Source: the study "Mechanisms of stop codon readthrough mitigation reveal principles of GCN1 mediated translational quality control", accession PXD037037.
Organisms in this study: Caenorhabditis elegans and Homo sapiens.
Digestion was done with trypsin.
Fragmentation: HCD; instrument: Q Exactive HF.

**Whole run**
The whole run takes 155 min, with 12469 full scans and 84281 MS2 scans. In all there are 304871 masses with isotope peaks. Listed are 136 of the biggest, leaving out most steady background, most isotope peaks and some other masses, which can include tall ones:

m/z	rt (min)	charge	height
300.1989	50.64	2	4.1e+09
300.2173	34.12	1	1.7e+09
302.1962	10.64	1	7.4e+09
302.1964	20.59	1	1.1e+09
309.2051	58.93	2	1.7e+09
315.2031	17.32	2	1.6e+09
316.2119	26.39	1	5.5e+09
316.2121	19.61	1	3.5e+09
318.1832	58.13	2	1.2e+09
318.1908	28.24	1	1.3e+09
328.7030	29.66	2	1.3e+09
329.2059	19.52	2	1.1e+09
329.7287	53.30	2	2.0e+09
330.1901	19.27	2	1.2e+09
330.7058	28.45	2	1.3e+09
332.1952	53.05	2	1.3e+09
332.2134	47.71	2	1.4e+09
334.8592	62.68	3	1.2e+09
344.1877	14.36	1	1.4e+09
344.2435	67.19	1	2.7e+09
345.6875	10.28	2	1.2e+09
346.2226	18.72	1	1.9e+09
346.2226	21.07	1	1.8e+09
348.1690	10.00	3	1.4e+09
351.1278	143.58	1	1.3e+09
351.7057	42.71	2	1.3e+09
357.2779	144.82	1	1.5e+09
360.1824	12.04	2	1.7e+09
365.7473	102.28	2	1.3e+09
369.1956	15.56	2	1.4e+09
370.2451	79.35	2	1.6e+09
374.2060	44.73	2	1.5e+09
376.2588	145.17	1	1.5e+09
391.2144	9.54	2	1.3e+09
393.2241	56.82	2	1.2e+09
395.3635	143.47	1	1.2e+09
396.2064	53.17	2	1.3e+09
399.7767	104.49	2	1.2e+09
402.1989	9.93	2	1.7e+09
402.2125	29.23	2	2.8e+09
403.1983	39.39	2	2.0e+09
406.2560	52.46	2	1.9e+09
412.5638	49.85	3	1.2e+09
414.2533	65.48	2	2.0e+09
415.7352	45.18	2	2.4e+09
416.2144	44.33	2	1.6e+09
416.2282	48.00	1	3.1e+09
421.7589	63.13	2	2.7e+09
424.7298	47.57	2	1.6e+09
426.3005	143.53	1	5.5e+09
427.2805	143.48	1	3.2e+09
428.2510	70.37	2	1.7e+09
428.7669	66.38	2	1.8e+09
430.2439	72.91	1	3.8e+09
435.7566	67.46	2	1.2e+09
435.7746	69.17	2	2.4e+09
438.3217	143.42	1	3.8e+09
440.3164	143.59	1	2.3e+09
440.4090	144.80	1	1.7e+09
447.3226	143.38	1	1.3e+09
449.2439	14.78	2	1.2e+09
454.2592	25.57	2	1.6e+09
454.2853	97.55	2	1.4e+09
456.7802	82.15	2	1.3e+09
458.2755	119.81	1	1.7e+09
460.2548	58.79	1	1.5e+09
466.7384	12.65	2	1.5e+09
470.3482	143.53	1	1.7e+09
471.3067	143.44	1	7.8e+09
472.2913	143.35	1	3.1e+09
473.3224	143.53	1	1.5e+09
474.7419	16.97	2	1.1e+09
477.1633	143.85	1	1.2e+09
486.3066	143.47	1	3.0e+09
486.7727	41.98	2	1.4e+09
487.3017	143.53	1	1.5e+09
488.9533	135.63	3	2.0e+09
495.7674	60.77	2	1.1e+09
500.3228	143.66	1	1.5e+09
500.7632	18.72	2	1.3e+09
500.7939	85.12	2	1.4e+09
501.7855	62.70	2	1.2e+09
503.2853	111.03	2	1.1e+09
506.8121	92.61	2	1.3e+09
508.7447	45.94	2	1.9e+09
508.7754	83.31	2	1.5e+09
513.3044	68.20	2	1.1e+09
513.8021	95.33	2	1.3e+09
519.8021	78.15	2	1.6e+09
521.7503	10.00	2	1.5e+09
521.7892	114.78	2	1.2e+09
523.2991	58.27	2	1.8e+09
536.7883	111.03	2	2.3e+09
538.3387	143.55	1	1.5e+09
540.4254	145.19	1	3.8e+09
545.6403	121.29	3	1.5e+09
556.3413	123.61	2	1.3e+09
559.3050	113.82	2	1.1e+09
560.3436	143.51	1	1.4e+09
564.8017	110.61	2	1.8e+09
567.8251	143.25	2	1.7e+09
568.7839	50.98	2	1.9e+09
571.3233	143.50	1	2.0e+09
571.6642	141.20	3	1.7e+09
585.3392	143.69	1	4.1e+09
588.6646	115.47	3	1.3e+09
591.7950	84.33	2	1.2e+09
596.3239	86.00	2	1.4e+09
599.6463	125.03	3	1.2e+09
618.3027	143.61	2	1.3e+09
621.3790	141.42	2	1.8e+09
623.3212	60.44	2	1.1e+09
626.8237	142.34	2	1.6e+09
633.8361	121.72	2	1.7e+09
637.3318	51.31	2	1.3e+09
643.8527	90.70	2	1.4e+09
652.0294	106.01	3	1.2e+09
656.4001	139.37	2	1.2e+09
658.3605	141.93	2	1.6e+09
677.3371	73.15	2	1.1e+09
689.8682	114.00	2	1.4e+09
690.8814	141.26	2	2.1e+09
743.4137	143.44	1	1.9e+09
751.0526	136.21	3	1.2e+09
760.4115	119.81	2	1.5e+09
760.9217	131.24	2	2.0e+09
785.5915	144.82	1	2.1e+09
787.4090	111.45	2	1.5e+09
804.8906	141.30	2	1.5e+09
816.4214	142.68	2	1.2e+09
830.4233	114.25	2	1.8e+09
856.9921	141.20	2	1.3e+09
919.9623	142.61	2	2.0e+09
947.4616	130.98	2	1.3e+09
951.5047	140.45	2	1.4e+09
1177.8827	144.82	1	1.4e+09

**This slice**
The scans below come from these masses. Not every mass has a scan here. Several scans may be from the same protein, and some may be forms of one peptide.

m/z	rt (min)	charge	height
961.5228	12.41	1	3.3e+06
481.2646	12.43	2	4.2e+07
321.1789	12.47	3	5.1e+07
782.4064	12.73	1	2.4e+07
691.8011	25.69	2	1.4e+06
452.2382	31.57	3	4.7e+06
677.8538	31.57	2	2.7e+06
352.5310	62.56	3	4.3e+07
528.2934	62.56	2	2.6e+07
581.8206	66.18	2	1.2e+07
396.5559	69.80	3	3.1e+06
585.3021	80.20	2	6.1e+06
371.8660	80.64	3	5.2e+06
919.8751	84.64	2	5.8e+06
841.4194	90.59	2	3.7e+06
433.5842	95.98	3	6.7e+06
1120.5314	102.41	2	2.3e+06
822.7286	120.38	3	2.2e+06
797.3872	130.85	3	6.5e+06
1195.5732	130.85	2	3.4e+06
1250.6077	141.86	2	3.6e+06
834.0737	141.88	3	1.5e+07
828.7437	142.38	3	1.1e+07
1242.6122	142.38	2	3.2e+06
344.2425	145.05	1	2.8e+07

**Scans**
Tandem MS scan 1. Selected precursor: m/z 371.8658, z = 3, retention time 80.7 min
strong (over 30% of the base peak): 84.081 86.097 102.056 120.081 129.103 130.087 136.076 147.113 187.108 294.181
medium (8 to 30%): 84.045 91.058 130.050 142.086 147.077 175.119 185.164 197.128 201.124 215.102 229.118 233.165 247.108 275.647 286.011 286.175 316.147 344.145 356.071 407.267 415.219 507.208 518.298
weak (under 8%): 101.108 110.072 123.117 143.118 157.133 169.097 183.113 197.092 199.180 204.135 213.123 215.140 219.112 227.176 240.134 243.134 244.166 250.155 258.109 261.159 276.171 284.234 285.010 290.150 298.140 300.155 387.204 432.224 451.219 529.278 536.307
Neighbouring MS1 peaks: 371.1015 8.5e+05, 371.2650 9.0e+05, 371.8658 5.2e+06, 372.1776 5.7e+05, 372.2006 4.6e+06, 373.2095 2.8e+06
Explained peaks:
86.097  L/I immonium
147.113  y1
120.081  F immonium
136.076  Y immonium
129.103  y1-H2O
84.081  K-NH3 immonium
294.181  y2
102.056  E immonium
130.087  y1-NH3
84.045  E-H2O immonium
415.219  b3
407.267  y3
233.165  int LF-CO
518.298  y4-H2O
286.175  b2
261.159  int LF
215.140  int EL-CO
276.171  y2-H2O
536.307  y4
243.134  int EL
101.108  K immonium
204.135  y3++
Leading candidate: VK[+58.0055]EYELFK (prob. 0.75)

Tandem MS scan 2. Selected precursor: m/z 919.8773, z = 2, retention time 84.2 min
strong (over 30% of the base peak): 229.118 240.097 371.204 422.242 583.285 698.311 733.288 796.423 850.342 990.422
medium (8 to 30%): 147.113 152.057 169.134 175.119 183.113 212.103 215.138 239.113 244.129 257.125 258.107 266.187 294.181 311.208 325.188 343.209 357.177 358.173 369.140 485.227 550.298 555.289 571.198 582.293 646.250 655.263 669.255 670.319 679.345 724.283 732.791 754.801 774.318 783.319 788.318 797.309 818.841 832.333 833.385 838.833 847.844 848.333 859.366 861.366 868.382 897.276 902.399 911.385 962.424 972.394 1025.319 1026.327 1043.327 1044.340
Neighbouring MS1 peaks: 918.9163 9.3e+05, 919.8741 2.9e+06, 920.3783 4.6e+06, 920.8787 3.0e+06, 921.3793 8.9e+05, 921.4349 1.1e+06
Explained peaks: -
Leading candidate: no reliable match

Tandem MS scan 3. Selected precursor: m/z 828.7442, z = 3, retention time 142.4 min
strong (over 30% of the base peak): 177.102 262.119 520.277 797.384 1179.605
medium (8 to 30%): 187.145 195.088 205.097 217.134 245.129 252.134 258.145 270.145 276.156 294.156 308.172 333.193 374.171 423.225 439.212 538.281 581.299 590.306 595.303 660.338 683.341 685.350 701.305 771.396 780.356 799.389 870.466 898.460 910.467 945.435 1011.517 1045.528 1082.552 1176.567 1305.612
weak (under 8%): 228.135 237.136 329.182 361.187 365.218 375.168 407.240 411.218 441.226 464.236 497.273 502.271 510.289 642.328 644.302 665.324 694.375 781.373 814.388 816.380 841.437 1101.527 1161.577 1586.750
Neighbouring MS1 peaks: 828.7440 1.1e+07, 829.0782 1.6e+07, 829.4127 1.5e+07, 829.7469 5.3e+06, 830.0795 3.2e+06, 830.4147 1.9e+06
Explained peaks:
520.277  y4
177.102  a2
262.119  b3
797.384  y6
1179.605  y10
1011.517  y8
1305.612  b12
683.341  y5
205.097  b2
374.171  int PFE
898.460  b9
910.467  y7
270.145  int PAT
276.156  y2
1045.528  b10
252.134  int PAT-H2O
333.193  a4
1082.552  y9
799.389  b8
1176.567  b11
258.145  y2-H2O
590.306  y10++
294.156  int GHV
245.129  int PF
423.225  y3
660.338  int PATINY
195.088  int GH
771.396  a8
581.299  y10-H2O++
780.356  y6-NH3
870.466  a9
439.212  int MLGH
217.134  int PF-CO
308.172  int LGH
441.226  int GHVF
361.187  b4
497.273  int PATIN
407.240  int LGHV
329.182  int TIN
502.271  y4-H2O
375.168  int NYP
665.324  y5-H2O
228.135  int IN
644.302  b12-H2O++
237.136  int HV
1586.750  y13
Leading candidate: GFGVMLGHVFMEPATINYPFEK (prob. 0.99)

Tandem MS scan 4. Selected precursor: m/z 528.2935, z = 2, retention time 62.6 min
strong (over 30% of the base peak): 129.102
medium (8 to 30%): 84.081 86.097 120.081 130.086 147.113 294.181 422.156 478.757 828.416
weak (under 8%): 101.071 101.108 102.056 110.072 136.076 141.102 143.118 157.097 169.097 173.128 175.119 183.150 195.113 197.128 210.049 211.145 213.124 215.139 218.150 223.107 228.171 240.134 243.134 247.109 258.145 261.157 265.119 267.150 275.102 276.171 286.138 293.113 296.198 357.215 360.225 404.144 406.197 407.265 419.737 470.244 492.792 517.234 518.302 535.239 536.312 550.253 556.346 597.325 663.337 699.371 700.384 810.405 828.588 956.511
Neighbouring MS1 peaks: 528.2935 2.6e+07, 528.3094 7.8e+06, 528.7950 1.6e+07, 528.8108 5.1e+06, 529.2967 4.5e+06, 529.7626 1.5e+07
Explained peaks:
129.102  y1-H2O
84.081  K-NH3 immonium
147.113  y1
828.416  y6
86.097  L/I immonium
294.181  y2
478.757  y7++
130.086  y1-NH3
422.156  int EYE
120.081  F immonium
699.371  y5
470.244  y7-NH3++
404.144  int EYE-H2O
407.265  y3
228.171  b2
956.511  y7
810.405  y6-H2O
406.197  y6-NH3++
536.312  y4
102.056  E immonium
535.239  int EYEL
357.215  b3
136.076  Y immonium
276.171  y2-H2O
211.145  b2-NH3
101.108  K immonium
518.302  y4-H2O
550.253  int KEYE
Leading candidate: VKEYELFK (prob. 0.99)

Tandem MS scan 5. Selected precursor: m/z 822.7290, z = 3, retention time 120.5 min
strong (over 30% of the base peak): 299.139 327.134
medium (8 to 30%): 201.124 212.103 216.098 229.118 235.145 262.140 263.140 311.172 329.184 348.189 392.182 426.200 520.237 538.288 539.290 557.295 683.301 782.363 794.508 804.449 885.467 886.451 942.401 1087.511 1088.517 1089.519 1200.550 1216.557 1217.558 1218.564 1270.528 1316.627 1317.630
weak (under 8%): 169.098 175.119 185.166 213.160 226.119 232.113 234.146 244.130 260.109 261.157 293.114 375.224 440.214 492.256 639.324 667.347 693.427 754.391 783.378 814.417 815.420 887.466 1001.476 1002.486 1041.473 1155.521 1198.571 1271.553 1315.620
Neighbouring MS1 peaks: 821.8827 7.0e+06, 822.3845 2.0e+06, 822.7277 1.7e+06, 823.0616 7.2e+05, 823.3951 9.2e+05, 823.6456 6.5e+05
Explained peaks: -
Leading candidate: unassigned

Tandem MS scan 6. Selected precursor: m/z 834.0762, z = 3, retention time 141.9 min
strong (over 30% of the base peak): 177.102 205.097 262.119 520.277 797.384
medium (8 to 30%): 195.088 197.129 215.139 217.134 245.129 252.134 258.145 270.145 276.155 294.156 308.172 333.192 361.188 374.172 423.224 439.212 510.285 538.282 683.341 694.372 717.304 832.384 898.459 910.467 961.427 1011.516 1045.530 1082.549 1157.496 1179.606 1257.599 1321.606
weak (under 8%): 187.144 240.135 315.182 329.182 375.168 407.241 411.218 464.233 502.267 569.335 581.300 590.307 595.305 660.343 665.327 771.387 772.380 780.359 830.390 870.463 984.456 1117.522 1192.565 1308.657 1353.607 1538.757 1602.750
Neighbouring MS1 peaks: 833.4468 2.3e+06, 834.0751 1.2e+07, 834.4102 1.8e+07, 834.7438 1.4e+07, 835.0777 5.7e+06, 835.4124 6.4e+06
Compared with scan 3, this peptide measures about 16.00 Da heavier. Recurring here: that scan's y4, y5, y6, y7, y8, y9, y10 and y10++. Moved by the same mass: scan 3's b11 to 1192.565, b12 to 1321.606, y13 to 1602.750.
Explained peaks:
520.277  y4
177.102  a2
262.119  b3
205.097  b2
797.384  y6
1179.606  y10
333.192  a4
683.341  y5
374.172  int PFE
1011.516  y8
276.155  y2
910.467  y7
245.129  int PF
1321.606  b12
252.134  int PAT-H2O
439.212  int MLGH
898.459  b9
294.156  int GHV
258.145  y2-H2O
217.134  int PF-CO
1082.549  y9
195.088  int GH
423.224  y3
215.139  int TI
270.145  int PAT
361.188  b4
197.129  int TI-H2O
308.172  int LGH
1045.530  b10
187.144  int TI-CO
590.307  y10++
780.359  y6-NH3
502.267  y4-H2O
329.182  int TIN
1192.565  b11
1538.757  y13-CH4SO
1602.750  y13
407.241  int LGHV
665.327  y5-H2O
870.463  a9
581.300  y10-H2O++
375.168  int NYP
1308.657  y11
Leading candidate: GFGVMLGHVFM[+15.9949]EPATINYPFEK (prob. 0.99)

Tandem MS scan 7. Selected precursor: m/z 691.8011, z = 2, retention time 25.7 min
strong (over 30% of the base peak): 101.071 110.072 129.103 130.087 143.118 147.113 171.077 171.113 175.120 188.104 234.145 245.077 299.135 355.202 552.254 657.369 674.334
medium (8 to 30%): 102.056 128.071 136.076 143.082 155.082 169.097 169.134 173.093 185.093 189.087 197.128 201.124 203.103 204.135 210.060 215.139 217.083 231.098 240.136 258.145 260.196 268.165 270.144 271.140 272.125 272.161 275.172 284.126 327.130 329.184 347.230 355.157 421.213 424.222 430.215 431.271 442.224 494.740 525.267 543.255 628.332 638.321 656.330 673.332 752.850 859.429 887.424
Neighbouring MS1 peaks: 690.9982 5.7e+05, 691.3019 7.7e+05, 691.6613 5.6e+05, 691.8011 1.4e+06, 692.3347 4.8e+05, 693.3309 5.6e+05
Explained peaks: -
Leading candidate: unassigned

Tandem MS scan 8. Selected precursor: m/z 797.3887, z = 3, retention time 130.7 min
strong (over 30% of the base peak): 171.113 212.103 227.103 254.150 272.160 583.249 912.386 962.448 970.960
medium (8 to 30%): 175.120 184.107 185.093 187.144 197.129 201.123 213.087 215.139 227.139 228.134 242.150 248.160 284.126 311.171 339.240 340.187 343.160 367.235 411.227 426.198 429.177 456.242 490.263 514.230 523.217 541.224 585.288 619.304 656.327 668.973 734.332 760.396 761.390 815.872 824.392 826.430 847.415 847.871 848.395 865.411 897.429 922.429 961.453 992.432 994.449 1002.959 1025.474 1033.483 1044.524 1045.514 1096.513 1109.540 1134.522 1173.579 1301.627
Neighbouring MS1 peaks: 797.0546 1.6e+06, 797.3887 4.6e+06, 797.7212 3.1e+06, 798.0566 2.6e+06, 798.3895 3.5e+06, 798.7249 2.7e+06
Explained peaks:
254.150  int SAL-H2O
272.160  int SAL
171.113  b2
962.448  y8
1033.483  y9
734.332  y6
284.126  int PDA
585.288  int PSSALE
619.304  y5
1134.522  y10
847.415  y7
340.187  int LEP
1109.540  b12
826.430  b9
343.160  int APSS
490.263  y4
411.227  int ALEP
248.160  y2
242.150  b3
456.242  int PSSAL
Leading candidate: AVAPSSALEPDAFTADLDENQTK (prob. 0.99)

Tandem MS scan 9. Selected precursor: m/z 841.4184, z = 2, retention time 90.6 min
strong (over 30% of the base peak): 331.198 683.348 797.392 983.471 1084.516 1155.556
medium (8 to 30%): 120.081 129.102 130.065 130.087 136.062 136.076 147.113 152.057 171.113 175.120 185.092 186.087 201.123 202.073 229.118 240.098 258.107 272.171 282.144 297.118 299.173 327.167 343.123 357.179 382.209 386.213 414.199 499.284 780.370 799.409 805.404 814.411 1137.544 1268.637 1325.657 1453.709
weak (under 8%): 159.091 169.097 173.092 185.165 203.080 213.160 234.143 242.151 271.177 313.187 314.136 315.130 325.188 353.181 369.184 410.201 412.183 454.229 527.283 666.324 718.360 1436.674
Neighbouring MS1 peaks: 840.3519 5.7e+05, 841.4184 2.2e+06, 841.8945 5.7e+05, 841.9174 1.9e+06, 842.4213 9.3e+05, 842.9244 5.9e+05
Explained peaks:
1155.556  y10
1084.516  y9
683.348  y6
797.392  y7
983.471  y8
201.123  a2
1325.657  y12
229.118  b2
272.171  y2
414.199  b4
175.120  y1
386.213  y3
186.087  int QG
299.173  int QGI
357.179  b3
240.098  int EQ-H2O
258.107  int EQ
1453.709  y13
297.118  int EQG-H2O
171.113  int GI
1137.544  y10-H2O
780.370  y7-NH3
1268.637  y11
315.130  int EQG
412.183  int NPAE
159.091  W immonium
666.324  y6-NH3
1436.674  y13-NH3
169.097  int PA
369.184  y3-NH3
242.151  int GIA
718.360  y13-H2O++
527.283  b5
173.092  int AT
Leading candidate: VEQGIATWNPAENPR (prob. 0.99)

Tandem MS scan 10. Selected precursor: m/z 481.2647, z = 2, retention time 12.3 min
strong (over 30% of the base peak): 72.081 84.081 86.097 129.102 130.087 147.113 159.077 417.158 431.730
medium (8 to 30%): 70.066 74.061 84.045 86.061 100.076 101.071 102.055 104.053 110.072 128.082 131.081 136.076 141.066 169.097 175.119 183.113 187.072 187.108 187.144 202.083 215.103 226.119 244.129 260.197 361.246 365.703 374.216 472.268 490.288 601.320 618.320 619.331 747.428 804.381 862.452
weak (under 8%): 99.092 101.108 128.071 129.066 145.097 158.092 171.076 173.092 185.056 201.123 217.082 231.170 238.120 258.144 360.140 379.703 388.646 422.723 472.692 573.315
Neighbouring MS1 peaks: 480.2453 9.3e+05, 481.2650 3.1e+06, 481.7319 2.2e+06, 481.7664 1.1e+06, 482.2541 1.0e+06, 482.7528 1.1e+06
Explained peaks:
129.102  y1-H2O
72.081  V immonium
147.113  y1
84.081  K-NH3 immonium
86.097  L/I immonium
130.087  y1-NH3
431.730  y7++
862.452  y7
187.108  a2
374.216  y6++
619.331  y5
747.428  y6
365.703  y6-NH3++
102.055  E immonium
84.045  E-H2O immonium
244.129  int DK
74.061  T immonium
215.103  b2
490.288  y4
601.320  y5-H2O
361.246  y3
260.197  y2
258.144  int KE
101.108  K immonium
422.723  y7-H2O++
360.140  int EET
Leading candidate: VDKEETIK (prob. 0.99)

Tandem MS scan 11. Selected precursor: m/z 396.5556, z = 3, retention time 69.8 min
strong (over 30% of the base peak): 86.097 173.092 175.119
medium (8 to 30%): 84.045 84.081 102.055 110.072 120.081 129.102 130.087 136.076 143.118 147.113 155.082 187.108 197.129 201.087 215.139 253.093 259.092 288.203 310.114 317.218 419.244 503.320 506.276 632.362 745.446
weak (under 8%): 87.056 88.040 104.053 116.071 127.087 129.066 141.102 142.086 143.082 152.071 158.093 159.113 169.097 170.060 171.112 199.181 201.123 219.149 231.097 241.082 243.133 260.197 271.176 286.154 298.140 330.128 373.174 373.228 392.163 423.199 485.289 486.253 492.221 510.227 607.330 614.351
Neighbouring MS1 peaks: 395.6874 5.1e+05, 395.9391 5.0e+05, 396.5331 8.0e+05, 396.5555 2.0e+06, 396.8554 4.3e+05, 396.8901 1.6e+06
Explained peaks:
86.097  L/I immonium
173.092  a2
102.055  E immonium
147.113  y1
129.102  y1-H2O
84.081  K-NH3 immonium
745.446  y6
130.087  y1-NH3
201.087  b2
84.045  E-H2O immonium
632.362  y5
503.320  y4
317.218  y3
373.228  y6++
614.351  y5-H2O
373.174  int EK[+58.0055]G
260.197  y2
485.289  y8-H2O++
486.253  int LEK[+58.0055]G
330.128  b3
159.113  y3++
Leading candidate: AEEILEK[+58.0055]GLK (prob. 0.75)

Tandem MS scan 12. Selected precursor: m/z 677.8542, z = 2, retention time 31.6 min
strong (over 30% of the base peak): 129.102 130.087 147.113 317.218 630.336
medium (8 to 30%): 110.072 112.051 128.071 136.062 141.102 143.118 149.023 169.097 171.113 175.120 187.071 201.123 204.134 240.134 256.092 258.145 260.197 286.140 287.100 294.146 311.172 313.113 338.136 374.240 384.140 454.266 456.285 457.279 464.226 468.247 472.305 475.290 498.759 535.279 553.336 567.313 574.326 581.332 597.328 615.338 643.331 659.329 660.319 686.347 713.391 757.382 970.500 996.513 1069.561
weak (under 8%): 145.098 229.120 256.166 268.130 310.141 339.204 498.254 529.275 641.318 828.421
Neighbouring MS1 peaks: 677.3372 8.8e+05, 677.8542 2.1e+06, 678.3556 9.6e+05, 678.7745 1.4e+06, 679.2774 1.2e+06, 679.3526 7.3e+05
Explained peaks:
147.113  y1
129.102  y1-H2O
130.087  y1-NH3
187.071  b2
260.197  y2
286.140  b3
970.500  y8
258.145  a3
1069.561  y9
110.072  H immonium
457.279  y4-H2O
535.279  y9++
713.391  y6
475.290  y4
256.166  int GVV
268.130  b3-H2O
Leading candidate: EGVVEQTHQSLK (prob. 0.99)

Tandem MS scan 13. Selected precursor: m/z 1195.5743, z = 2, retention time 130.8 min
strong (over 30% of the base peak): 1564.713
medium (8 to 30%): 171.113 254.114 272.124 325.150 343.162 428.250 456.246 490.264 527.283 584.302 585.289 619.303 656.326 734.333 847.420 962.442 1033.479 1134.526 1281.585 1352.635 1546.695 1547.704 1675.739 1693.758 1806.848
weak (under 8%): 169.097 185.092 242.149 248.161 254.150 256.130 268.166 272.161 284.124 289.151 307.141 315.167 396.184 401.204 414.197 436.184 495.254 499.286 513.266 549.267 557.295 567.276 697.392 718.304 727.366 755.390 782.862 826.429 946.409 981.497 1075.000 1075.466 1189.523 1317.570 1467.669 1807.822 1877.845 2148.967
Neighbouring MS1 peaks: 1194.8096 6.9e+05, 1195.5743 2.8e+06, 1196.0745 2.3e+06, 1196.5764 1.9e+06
Same neutral mass as scan 8, at another charge and at about the same time. Recurring here: that scan's y2, y4, y5, y6, y7, y8, y9 and y10.
Explained peaks:
1564.713  y14
585.289  int PSSALE
343.162  int APSS
1693.758  y15
619.303  y5
1352.635  y12
456.246  int PSSAL
171.113  b2
847.420  y7
1806.848  y16
1134.526  y10
734.333  y6
962.442  y8
254.114  int PSS-H2O
1547.704  y14-NH3
1281.585  y11
1033.479  y9
584.302  b7
490.264  y4
272.124  int PSS
1675.739  y15-H2O
1546.695  y14-H2O
185.092  int PS
826.429  b9
242.149  b3
697.392  b8
169.097  int AP
1075.000  y20++
1467.669  y13
495.254  b6-H2O
272.161  int SAL
256.130  int APS
254.150  int SAL-H2O
782.862  y14++
248.161  y2
513.266  b6
401.204  int SALE
284.124  int PDA
268.166  int VAP
2148.967  y20
Leading candidate: AVAPSSALEPDAFTADLDENQTK (prob. 0.99)

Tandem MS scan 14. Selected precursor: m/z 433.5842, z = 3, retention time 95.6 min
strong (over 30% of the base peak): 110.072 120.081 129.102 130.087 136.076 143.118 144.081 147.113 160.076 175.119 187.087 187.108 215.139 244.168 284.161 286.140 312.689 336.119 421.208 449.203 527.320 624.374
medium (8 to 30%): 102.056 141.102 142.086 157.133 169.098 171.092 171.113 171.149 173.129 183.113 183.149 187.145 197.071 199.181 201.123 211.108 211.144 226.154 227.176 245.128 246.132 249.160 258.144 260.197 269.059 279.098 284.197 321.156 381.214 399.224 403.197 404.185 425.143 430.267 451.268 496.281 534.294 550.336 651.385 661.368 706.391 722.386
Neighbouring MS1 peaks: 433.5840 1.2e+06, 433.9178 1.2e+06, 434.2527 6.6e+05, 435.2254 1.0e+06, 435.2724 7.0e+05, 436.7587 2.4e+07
Explained peaks:
136.076  Y immonium
624.374  y5
129.102  y1-H2O
147.113  y1
244.168  y2
336.119  b3
421.208  a4
527.320  y4
286.140  int DGI
312.689  y5++
130.087  y1-NH3
449.203  b4
381.214  int PPK[+58.0055]
279.098  b2
226.154  y2-H2O
399.224  int DGII
284.197  int GII
430.267  y3
Leading candidate: YDGIILPPK[+58.0055]PK (prob. 0.75)

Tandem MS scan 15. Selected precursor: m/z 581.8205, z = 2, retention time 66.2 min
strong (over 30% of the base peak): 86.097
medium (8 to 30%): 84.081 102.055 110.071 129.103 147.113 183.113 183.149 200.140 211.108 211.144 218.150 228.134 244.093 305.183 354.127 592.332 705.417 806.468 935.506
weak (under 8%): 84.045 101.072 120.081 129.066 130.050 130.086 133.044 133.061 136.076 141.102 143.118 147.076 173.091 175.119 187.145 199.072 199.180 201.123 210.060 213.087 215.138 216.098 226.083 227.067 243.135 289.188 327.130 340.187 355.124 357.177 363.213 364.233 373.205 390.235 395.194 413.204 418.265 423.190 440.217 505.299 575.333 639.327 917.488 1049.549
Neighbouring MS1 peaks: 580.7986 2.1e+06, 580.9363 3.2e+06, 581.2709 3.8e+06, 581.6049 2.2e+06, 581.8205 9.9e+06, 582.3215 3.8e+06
Explained peaks:
86.097  L/I immonium
228.134  b2
147.113  y1
592.332  y6
305.183  y3
129.103  y1-H2O
102.055  E immonium
806.468  y8
705.417  y7
218.150  y2
244.093  int NE
935.506  y9
200.140  a2
211.108  b2-NH3
84.081  K-NH3 immonium
201.123  y2-NH3
84.045  E-H2O immonium
1049.549  y10
130.086  y1-NH3
505.299  y5
216.098  int NE-CO
215.138  int TL
440.217  b4-H2O
187.145  int TL-CO
357.177  b3
418.265  y4
917.488  y9-H2O
226.083  int NE-H2O
Leading candidate: INETLSSISAK (prob. 0.99)

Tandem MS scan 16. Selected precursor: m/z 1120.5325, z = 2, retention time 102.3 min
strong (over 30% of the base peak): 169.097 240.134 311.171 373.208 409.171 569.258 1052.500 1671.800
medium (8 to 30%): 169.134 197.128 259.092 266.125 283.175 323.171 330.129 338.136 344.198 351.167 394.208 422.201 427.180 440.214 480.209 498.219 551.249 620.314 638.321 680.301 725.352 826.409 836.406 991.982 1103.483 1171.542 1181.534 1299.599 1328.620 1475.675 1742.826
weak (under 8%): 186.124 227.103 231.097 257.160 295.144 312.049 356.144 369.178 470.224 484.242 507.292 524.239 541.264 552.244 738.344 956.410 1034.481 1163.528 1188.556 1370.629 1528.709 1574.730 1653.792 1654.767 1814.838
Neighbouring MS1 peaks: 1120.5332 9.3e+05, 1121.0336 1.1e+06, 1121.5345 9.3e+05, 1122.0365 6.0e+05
Explained peaks:
1671.800  y14
240.134  int PAA
1052.500  y9
311.171  int PAAA
569.258  b6
169.097  int PA
409.171  b4-H2O
373.208  y3
680.301  int PETSHQ
1475.675  y12
498.219  b5
338.136  b3-H2O
1328.620  y11
259.092  b2
1742.826  y15
480.209  b5-H2O
1181.534  y10
620.314  y5-H2O
344.198  int PVF
836.406  y14++
169.134  int PV-CO
197.128  int PV
551.249  b6-H2O
826.409  y7
427.180  b4
638.321  y5
266.125  int HQ
725.352  y6
507.292  int PAAAPV
1574.730  y13
738.344  y12++
356.144  b3
470.224  a5
1653.792  y14-H2O
1188.556  b11
552.244  int PETSH
541.264  a6
484.242  y4-NH3
1163.528  y10-H2O
231.097  a2
227.103  int EP
369.178  int EPAA
1034.481  y9-H2O
1654.767  y14-NH3
295.144  int FF
Leading candidate: EEPAAAPVFFEPETSHQPEK (prob. 0.99)

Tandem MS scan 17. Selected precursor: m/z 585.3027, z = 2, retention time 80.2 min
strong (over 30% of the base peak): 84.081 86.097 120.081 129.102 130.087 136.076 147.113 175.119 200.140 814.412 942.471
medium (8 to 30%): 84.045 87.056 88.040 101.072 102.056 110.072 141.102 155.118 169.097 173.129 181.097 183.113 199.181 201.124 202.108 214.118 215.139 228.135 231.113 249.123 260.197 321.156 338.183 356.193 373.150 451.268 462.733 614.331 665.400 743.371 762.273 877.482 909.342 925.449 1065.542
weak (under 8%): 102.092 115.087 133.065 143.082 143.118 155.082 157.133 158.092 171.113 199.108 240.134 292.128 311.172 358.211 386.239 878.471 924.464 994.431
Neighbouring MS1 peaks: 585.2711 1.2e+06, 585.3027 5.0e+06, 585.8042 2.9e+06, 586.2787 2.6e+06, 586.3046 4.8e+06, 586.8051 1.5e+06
Explained peaks:
86.097  L/I immonium
200.140  a2
136.076  Y immonium
814.412  y6
175.119  y1
942.471  y7
101.072  Q immonium
228.135  b2
743.371  y5
614.331  y4
84.045  E-H2O immonium
338.183  y2
102.056  E immonium
925.449  y7-NH3
462.733  y7-H2O++
356.193  b3
451.268  y3
321.156  y2-NH3
87.056  a1
158.092  y1-NH3
924.464  y7-H2O
Leading candidate: NLQAEYLYR (prob. 0.99)

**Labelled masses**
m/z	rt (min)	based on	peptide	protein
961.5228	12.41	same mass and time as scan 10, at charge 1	VDKEETIK	rpl-11.1
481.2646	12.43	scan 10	VDKEETIK	rpl-11.1
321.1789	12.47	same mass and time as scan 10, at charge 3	VDKEETIK	rpl-11.1
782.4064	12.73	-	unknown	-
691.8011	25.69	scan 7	unknown	-
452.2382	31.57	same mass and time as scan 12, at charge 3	EGVVEQTHQSLK	C23G10.2
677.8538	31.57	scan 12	EGVVEQTHQSLK	C23G10.2
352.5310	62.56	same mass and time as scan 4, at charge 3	VKEYELFK	rpl-11.1
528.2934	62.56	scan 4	VKEYELFK	rpl-11.1
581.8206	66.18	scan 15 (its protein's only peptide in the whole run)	INETLSSISAK	Flocculation protein FLO11-like (P91481) (rests on one peptide)
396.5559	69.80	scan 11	AEEILEK[+58.0055]GLK (uncertain)	rpl-11.1 (or a close relative), if the peptide is right
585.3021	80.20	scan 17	NLQAEYLYR	ndus-8
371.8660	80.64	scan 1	VK[+58.0055]EYELFK (uncertain)	rpl-11.1, if the peptide is right
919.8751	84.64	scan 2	unknown	-
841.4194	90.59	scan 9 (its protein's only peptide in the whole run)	VEQGIATWNPAENPR	rnp-7 (rests on one peptide)
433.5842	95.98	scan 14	YDGIILPPK[+58.0055]PK (uncertain)	rpl-11.1 (or a close relative), if the peptide is right
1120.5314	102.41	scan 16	EEPAAAPVFFEPETSHQPEK	pqn-59
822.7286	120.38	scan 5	unknown	-
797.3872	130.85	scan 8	AVAPSSALEPDAFTADLDENQTK	pqn-59
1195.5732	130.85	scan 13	AVAPSSALEPDAFTADLDENQTK	pqn-59
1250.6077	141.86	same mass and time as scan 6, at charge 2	GFGVMLGHVFM[+15.9949]EPATINYPFEK	ndus-8
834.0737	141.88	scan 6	GFGVMLGHVFM[+15.9949]EPATINYPFEK	ndus-8
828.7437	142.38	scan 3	GFGVMLGHVFMEPATINYPFEK	ndus-8
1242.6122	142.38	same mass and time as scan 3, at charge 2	GFGVMLGHVFMEPATINYPFEK	ndus-8
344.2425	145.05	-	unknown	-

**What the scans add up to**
- Scans 3, 6 and 17: 2 peptides of Probable NADH dehydrogenase [ubiquinone] iron-sulfur protein 8, mitochondrial (ndus-8, Q22619). These scans cover residues 69-90 and 204-212 of its 212 residues.
- Scans 4 and 10: 2 peptides of Large ribosomal subunit protein uL5A (rpl-11.1, Q94300). These scans cover residues 96-103 and 164-171 of its 196 residues. Scans 1, 11 and 14 may belong here too.
- Scans 8, 13 and 16: 2 peptides of Prion-like (glutamine/asparagine-rich) domain bearing protein pqn-59 (pqn-59, O61708). These scans cover residues 170-192 and 268-287 of its 712 residues.